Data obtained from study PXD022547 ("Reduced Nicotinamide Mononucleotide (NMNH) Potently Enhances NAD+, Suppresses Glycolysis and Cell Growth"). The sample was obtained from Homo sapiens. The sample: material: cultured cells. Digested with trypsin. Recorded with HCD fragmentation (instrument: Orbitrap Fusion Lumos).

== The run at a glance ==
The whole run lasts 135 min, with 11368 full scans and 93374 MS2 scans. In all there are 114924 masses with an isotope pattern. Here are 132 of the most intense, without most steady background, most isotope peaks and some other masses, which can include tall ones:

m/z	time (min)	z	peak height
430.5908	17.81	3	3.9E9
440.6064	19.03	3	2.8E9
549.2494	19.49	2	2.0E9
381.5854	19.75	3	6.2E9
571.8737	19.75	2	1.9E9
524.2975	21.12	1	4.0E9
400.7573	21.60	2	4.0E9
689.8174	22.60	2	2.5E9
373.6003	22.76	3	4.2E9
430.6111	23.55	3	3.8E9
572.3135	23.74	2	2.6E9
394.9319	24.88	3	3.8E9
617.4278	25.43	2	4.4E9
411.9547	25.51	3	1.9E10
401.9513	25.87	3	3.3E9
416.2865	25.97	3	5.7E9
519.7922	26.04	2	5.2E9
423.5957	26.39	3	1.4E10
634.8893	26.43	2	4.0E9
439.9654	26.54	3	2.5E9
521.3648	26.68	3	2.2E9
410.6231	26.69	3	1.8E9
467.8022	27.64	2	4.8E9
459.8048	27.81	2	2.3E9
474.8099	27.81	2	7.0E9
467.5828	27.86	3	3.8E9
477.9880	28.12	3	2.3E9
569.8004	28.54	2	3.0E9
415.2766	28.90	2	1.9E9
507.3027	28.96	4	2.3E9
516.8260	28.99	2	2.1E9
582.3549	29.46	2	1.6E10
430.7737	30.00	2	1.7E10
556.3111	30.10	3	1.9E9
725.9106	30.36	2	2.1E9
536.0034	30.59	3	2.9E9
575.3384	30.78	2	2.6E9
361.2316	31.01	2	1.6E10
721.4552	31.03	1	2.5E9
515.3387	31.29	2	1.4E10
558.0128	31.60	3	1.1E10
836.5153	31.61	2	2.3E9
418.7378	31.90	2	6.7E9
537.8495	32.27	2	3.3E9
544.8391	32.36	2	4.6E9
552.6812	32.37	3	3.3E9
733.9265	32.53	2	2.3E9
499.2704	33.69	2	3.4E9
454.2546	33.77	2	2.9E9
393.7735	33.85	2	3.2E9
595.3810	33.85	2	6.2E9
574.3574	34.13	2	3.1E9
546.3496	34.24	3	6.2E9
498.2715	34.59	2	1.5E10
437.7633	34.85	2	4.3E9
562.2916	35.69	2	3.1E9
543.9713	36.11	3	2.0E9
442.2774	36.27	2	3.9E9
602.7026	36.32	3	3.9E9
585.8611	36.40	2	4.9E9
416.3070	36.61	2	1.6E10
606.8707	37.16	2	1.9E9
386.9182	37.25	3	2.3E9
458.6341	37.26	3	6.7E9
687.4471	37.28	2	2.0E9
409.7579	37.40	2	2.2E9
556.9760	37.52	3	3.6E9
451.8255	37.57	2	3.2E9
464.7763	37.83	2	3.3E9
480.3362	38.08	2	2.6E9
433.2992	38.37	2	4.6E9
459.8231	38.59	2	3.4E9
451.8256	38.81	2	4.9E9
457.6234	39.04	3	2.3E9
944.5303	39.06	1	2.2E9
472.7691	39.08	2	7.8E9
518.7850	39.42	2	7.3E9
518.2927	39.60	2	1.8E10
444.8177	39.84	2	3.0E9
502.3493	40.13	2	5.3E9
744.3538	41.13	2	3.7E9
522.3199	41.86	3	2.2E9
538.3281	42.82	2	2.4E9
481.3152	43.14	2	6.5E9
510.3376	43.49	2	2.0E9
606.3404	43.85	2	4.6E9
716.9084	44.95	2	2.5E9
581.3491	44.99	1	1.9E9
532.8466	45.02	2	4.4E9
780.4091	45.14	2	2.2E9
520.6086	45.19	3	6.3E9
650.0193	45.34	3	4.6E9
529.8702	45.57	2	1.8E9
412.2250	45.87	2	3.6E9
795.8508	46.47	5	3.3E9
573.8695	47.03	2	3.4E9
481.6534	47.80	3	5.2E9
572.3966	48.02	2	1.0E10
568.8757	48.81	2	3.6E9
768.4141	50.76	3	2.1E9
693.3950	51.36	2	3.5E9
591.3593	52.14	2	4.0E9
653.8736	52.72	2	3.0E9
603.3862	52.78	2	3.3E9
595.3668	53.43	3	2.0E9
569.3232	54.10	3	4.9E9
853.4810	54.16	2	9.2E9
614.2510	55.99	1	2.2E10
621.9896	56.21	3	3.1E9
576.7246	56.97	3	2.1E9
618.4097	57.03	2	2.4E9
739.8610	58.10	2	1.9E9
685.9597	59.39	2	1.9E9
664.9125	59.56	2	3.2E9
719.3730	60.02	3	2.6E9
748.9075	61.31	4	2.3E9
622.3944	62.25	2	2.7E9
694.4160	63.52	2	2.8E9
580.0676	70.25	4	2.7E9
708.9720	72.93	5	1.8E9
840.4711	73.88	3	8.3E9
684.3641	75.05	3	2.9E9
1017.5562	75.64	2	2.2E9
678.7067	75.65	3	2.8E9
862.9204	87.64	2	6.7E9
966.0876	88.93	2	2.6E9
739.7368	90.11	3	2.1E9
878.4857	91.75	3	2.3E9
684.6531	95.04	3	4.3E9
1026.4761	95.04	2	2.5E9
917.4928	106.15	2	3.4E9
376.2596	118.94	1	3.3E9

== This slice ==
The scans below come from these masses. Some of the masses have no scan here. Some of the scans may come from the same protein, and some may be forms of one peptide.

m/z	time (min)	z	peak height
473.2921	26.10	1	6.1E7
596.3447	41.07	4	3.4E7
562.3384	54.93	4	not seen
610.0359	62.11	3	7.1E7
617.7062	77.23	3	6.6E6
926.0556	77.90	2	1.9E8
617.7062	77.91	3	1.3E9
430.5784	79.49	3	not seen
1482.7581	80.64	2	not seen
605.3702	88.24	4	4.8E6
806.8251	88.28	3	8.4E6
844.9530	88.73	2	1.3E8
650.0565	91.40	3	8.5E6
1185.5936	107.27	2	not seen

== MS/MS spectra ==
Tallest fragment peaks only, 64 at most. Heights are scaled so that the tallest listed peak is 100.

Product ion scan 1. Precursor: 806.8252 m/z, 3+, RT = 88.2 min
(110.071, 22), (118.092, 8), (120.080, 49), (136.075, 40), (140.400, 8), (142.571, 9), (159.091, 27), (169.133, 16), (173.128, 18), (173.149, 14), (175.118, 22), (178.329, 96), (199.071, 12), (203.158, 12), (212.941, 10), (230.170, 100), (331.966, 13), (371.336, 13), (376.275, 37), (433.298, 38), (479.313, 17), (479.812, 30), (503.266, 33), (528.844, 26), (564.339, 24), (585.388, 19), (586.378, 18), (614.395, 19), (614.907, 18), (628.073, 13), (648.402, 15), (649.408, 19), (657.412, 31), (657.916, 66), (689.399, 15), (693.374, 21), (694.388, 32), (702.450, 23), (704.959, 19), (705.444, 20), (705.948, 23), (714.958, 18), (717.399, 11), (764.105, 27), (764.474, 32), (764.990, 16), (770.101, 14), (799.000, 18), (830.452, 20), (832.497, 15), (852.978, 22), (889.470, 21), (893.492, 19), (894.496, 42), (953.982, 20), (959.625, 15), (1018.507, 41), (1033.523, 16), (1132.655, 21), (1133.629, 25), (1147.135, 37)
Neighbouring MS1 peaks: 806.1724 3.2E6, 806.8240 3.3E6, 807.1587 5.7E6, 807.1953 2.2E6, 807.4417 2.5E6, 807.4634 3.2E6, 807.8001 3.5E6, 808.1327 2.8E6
Peptide: [+229.1629]-EK[+229.1629]IQVLGSLVSLEMGK[+229.1629], secure
Annotated peaks:
mz,ion
230.170,tag ion
376.275,y1
433.298,y2
479.313,b4^2+
528.844,b5^2+
564.339,y3
585.388,b6^2+
648.402,b8-18^2+
657.412,b8^2+
693.374,y4
704.959,b9-18^2+
705.444,b9-17^2+
705.948,b9-17^2+ iso1
893.492,y6

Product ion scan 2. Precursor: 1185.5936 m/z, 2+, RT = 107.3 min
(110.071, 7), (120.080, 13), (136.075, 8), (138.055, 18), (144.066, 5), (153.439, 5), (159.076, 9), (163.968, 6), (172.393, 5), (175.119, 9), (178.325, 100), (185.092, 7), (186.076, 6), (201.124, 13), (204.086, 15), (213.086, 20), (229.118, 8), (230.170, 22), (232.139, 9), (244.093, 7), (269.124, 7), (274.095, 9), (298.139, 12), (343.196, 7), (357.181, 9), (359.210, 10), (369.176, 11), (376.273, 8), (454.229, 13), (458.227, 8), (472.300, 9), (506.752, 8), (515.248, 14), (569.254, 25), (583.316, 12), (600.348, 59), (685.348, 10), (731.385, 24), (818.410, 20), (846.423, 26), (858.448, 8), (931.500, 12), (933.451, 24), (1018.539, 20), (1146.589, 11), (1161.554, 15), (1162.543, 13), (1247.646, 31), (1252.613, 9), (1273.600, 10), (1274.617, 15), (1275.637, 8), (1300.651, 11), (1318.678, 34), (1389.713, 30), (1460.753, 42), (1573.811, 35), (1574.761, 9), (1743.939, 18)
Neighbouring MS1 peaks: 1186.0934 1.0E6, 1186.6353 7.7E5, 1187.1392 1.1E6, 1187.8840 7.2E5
Peptide: [+229.1629]-EIQMDSPMLLADLPDLQDP, secure
Annotated peaks:
mz,ion
213.086,y2-18
230.170,tag ion
359.210,b1
454.229,y4-18
472.300,b2
569.254,y5-18
600.348,b3
731.385,b4
846.423,b5
933.451,b6
1161.554,b8
1274.617,b9
1573.811,b12

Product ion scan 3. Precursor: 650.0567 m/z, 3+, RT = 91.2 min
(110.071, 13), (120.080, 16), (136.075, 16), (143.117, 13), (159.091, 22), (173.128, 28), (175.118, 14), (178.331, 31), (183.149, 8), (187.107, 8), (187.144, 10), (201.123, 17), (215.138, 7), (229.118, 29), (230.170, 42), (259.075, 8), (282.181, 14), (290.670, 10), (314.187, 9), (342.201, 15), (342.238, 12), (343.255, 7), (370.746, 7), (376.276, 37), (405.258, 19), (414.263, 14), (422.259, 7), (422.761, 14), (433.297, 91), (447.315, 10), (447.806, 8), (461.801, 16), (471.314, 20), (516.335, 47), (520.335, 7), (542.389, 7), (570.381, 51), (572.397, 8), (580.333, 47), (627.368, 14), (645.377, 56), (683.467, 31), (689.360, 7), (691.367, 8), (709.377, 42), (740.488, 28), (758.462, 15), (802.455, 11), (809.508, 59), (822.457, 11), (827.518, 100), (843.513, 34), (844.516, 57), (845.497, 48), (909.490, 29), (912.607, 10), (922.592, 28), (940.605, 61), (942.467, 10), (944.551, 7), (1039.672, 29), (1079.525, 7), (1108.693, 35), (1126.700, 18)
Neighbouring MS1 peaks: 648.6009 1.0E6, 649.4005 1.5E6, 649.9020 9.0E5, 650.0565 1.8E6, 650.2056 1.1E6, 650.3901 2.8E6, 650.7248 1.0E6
Peptide: [+229.1629]-IQVLGSLVSLEM[+15.9949]GK[+229.1629], secure
Annotated peaks:
mz,ion
173.128,internal SL-28
187.107,internal VS
201.123,internal SL
230.170,tag ion
290.670,y3^2+
343.255,b1
376.276,y1
433.297,y2
471.314,b2
516.335,y3-64
542.389,a3
570.381,b3
580.333,y3
645.377,y4-64
683.467,b4
691.367,y4-18
709.377,y4
740.488,b5
758.462,y5-64
809.508,b6-18
822.457,y5
827.518,b6
845.497,y6-64
909.490,y6
912.607,a7
922.592,b7-18
940.605,b7
1039.672,b8
1108.693,b9-18
1126.700,b9

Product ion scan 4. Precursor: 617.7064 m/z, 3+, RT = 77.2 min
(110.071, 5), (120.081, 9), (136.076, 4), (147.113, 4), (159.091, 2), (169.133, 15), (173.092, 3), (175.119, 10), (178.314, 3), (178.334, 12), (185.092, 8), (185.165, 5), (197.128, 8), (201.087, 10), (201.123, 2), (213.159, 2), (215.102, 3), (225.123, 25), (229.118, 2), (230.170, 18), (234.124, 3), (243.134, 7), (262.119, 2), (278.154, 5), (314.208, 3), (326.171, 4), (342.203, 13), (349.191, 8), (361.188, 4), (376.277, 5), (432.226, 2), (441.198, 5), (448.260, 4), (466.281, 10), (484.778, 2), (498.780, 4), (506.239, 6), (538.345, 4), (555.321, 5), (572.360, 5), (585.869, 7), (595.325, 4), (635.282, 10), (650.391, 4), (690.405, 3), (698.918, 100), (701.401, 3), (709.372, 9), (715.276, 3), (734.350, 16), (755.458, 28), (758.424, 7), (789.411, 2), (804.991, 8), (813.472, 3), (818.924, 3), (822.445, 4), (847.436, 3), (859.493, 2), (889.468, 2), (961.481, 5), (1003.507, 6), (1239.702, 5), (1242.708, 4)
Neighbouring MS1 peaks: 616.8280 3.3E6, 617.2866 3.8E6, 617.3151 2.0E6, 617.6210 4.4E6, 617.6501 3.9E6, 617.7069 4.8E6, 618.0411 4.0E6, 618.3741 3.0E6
Peptide: [+42.0106]-SLVIPEK[+229.1629]FQHILR, secure
Annotated peaks:
mz,ion
110.071,imm H
120.081,imm F
175.119,y1
185.165,internal LV-28
213.159,internal LV
225.123,b2-18
230.170,tag ion
243.134,b2
314.208,a3
342.203,b3
538.345,y4
585.869,y7^2+
650.391,y8^2+
690.405,y9-17^2+
698.918,y9^2+
755.458,y10^2+
804.991,y11^2+
813.472,y6
859.493,internal PEK[+229.1629]FQ

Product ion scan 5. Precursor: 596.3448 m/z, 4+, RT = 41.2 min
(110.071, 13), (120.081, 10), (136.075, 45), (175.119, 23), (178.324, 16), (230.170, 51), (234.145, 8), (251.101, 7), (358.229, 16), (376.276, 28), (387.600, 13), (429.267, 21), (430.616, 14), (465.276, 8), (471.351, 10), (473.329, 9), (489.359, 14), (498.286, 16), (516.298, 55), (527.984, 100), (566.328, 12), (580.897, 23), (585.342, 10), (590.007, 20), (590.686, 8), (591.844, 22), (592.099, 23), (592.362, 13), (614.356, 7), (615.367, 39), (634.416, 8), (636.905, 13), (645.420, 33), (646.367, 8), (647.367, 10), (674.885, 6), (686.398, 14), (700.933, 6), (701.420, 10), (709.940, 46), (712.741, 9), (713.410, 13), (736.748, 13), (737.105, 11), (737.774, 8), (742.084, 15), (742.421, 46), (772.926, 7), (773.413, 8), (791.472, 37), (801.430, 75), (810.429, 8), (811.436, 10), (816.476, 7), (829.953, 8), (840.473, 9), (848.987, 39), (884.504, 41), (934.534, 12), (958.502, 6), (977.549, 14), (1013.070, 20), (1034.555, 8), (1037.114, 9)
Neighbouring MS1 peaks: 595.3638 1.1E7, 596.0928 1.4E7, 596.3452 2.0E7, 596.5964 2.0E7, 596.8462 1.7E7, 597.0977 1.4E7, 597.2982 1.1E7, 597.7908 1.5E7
Peptide: [+229.1629]-QASVADYEETVK[+229.1629]K[+229.1629]AR, secure
Annotated peaks:
mz,ion
136.075,imm Y
175.119,y1
230.170,tag ion
358.229,b1
387.600,y6^3+
429.267,b2
430.616,y7^3+
498.286,b3-18
516.298,b3
527.984,y9^3+
566.328,y10^3+
580.897,y6^2+
590.007,y11^3+
591.844,p-18^4+
592.099,p-18^4+ iso1
615.367,b4
636.905,y7-17^2+
645.420,y7^2+
686.398,b5
700.933,y8-18^2+
701.420,y8-17^2+
709.940,y8^2+
736.748,b14^3+
791.472,y9^2+
801.430,b6
840.473,y10-17^2+
848.987,y10^2+
884.504,y11^2+
977.549,y13^2+
1013.070,y14^2+

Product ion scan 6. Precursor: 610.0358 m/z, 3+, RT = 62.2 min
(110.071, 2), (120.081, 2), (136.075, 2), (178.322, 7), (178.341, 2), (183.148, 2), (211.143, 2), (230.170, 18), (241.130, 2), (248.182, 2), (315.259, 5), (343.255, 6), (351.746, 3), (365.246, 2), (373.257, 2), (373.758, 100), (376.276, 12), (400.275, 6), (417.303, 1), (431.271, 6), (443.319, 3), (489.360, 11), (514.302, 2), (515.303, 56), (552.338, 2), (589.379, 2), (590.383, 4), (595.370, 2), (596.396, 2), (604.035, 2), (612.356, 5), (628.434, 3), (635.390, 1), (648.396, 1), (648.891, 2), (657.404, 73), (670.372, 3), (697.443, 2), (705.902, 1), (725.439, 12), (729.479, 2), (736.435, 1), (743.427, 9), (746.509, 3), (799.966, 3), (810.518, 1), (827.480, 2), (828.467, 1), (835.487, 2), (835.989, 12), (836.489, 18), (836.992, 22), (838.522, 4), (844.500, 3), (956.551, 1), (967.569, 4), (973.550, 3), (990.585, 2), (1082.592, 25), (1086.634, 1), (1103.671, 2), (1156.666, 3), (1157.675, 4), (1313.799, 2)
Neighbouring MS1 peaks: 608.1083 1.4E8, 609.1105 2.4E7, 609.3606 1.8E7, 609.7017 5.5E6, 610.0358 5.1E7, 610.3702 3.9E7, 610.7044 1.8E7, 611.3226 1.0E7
Peptide: [+229.1629]-GVIPELEK[+229.1629]ELSR, favoured
Annotated peaks:
mz,ion
230.170,tag ion
431.271,y5^2+
552.338,y7^2+
596.396,b4
604.035,p-18^3+
697.443,a5
725.439,b5
827.480,b11^2+
838.522,b6
844.500,y5-17
967.569,b7
973.550,y6-17
990.585,y6
1086.634,y7-17
1103.671,y7

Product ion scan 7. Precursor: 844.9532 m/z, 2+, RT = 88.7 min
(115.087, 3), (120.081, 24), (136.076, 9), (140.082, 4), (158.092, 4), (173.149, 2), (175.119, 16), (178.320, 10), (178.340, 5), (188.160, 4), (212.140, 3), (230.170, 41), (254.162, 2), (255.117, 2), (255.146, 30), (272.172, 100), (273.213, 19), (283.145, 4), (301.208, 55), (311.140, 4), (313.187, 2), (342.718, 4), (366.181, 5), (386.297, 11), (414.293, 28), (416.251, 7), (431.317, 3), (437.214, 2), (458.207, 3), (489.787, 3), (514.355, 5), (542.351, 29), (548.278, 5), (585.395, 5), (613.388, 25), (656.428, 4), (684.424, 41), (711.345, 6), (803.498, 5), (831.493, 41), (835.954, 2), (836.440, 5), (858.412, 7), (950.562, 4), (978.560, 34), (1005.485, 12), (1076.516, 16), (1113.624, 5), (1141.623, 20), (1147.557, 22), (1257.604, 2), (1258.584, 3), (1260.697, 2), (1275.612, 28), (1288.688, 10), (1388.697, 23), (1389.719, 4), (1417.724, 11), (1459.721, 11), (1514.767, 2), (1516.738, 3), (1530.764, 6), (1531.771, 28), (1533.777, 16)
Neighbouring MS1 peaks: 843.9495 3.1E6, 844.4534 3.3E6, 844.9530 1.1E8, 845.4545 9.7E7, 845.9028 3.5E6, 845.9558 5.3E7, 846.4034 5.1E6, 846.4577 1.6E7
Peptide: LQRIC[+57.0215]NHPGLVEPR, outside chance; or [+229.1629]-SPYRRPGMGWPR, outside chance
More than one peptide fits the precursor and some of the fragments.
Annotated peaks under the best match:
mz,ion
158.092,y1-17
175.119,y1
254.162,y2-18
255.146,y2-17
272.172,y2
835.954,p-18^2+
836.440,p-17^2+
1260.697,a11
1288.688,b11
1417.724,b12
1514.767,b13

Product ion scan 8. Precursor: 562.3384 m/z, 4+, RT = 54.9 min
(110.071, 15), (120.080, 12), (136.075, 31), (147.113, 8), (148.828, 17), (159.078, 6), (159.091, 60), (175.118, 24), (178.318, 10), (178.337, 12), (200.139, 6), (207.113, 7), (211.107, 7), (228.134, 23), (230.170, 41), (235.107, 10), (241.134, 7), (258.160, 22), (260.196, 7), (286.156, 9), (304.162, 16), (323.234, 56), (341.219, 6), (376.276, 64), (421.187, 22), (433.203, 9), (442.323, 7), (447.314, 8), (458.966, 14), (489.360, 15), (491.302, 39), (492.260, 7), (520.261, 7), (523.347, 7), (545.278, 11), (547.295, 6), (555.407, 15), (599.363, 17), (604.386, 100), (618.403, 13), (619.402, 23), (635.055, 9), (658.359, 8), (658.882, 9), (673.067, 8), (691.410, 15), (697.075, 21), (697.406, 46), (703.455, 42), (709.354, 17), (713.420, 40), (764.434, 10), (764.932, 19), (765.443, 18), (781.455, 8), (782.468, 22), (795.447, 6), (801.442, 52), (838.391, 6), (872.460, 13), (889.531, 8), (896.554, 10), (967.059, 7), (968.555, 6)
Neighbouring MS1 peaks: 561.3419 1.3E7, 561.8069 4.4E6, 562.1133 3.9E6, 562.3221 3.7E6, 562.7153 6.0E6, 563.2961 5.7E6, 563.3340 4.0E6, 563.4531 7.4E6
Peptide: [+229.1629]-DAELVDK[+229.1629]SVADLK[+229.1629]R, probable
Annotated peaks:
mz,ion
175.118,y1
230.170,tag ion
323.234,y3^2+
458.966,y8^3+
545.278,b3
658.359,b4
658.882,b8^2+
691.410,b13^3+
801.442,b11^2+
872.460,b6

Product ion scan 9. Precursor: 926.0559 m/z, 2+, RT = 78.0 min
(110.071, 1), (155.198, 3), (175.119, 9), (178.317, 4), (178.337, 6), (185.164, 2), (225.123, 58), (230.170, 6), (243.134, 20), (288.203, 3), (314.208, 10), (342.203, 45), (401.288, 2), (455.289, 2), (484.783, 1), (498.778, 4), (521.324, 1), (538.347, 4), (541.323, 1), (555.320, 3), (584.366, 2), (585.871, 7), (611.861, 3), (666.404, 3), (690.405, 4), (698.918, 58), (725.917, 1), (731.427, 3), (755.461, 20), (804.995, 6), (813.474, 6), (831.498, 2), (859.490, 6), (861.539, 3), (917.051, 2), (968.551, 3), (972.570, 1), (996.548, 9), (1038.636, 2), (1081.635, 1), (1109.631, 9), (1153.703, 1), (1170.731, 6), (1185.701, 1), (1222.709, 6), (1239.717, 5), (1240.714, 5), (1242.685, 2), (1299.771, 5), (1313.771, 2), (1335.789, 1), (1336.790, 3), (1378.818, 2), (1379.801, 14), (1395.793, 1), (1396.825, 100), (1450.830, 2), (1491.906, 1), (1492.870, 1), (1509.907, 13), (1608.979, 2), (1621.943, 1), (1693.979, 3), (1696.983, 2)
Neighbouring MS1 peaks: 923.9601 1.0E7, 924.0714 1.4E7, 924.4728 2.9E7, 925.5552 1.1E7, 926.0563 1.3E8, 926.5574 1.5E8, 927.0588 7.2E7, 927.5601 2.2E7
Same neutral mass as scan 4, in a different charge state. Recurring here: that scan's b3, y1, y4, y6, y7^2+, y9^2+, y10^2+ and y11^2+.
Peptide: [+42.0106]-SLVIPEK[+229.1629]FQHILR, secure
Annotated peaks:
mz,ion
110.071,imm H
175.119,y1
225.123,b2-18
230.170,tag ion
243.134,b2
288.203,y2
314.208,a3
342.203,b3
401.288,y3
455.289,b4
521.324,y4-17
538.347,y4
585.871,y7^2+
666.404,y5
690.405,y9-17^2+
698.918,y9^2+
725.917,b10^2+
731.427,internal PEK[+229.1629]F
755.461,y10^2+
804.995,y11^2+
813.474,y6
859.490,internal PEK[+229.1629]FQ
861.539,y12^2+
917.051,p-18^2+
996.548,internal PEK[+229.1629]FQH
1038.636,b7
1153.703,y7-17
1170.731,y7
1185.701,b8
1299.771,y8
1313.771,b9
1378.818,y9-18
1379.801,y9-17
1396.825,y9
1450.830,b10
1491.906,y10-18
1509.907,y10
1608.979,y11

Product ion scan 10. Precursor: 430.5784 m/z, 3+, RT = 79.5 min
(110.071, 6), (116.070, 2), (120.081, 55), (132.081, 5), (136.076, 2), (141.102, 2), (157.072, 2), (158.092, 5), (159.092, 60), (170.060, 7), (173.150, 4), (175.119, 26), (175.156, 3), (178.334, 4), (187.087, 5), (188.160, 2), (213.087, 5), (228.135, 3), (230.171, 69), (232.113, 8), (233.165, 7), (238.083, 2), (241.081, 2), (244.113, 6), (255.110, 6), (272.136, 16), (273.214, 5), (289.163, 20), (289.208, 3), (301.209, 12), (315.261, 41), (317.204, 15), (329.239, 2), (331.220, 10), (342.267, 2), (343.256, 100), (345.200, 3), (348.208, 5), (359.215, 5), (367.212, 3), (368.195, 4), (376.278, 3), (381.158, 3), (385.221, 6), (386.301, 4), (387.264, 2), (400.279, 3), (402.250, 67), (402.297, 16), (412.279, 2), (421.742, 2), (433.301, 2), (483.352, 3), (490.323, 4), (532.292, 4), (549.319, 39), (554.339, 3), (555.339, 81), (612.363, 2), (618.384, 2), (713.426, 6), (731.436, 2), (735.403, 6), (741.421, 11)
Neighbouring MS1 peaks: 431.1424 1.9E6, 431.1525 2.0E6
Peptide: [+229.1629]-IPDWFLNR, secure
Annotated peaks:
mz,ion
120.081,imm F
158.092,y1-17
159.092,imm W
175.119,y1
213.087,internal PD
228.135,internal LN
230.171,tag ion
272.136,y2-17
289.163,y2
315.261,a1
343.256,b1
385.221,y3-17
402.250,y3
532.292,y4-17
549.319,y4
555.339,b3
713.426,a4
735.403,y5
741.421,b4

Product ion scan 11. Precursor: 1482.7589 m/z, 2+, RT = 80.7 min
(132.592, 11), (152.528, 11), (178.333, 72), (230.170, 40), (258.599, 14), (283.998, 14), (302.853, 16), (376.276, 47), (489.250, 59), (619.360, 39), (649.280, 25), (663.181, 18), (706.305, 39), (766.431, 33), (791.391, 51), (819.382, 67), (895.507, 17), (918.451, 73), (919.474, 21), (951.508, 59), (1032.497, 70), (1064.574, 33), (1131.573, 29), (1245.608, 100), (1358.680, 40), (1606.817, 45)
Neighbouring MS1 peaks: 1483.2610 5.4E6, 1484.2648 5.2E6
Peptide: [+229.1629]-GSDC[+57.0215]GIVNVNIPTSGAEIGGAFGGEK[+229.1629], secure
Annotated peaks:
mz,ion
230.170,tag ion
376.276,y1
489.250,b3
619.360,y4
649.280,b4
706.305,b5
766.431,y5
791.391,a6
819.382,b6
918.451,b7
951.508,y8
1032.497,b8
1064.574,y9
1131.573,b9
1245.608,b10
1358.680,b11
1606.817,y15

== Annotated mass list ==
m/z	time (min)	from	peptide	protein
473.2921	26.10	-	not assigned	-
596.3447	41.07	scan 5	[+229.1629]-QASVADYEETVK[+229.1629]K[+229.1629]AR	ALDH7A1
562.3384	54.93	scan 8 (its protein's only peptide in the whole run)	[+229.1629]-DAELVDK[+229.1629]SVADLK[+229.1629]R	CHD2 (rests on one peptide)
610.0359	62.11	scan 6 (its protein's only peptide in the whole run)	[+229.1629]-GVIPELEK[+229.1629]ELSR (uncertain)	SLC22A23, if the peptide is right (rests on one peptide)
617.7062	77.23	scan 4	[+42.0106]-SLVIPEK[+229.1629]FQHILR	RPS18
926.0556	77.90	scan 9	[+42.0106]-SLVIPEK[+229.1629]FQHILR	RPS18
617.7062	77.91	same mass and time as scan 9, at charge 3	[+42.0106]-SLVIPEK[+229.1629]FQHILR	RPS18
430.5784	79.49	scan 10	[+229.1629]-IPDWFLNR	RPS18
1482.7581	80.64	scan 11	[+229.1629]-GSDC[+57.0215]GIVNVNIPTSGAEIGGAFGGEK[+229.1629]	ALDH7A1
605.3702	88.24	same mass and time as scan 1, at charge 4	[+229.1629]-EK[+229.1629]IQVLGSLVSLEMGK[+229.1629]	ALDH7A1
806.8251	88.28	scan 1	[+229.1629]-EK[+229.1629]IQVLGSLVSLEMGK[+229.1629]	ALDH7A1
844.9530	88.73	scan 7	LQRIC[+57.0215]NHPGLVEPR (only a guess)	EP400, if the peptide is right
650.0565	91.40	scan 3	[+229.1629]-IQVLGSLVSLEM[+15.9949]GK[+229.1629]	ALDH7A1
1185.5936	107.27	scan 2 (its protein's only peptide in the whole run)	[+229.1629]-EIQMDSPMLLADLPDLQDP	MAPK7 (rests on one peptide)

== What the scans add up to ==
- Scans 1, 3, 5 and 11: 4 peptides of Alpha-aminoadipic semialdehyde dehydrogenase (ALDH7A1, P49419). These scans cover residues 82-96, 123-138 and 475-500 of its 539 residues.
- Scans 4, 9 and 10: 2 peptides of Small ribosomal subunit protein uS13 (RPS18, P62269). These scans cover residues 2-14 and 79-86 of its 152 residues.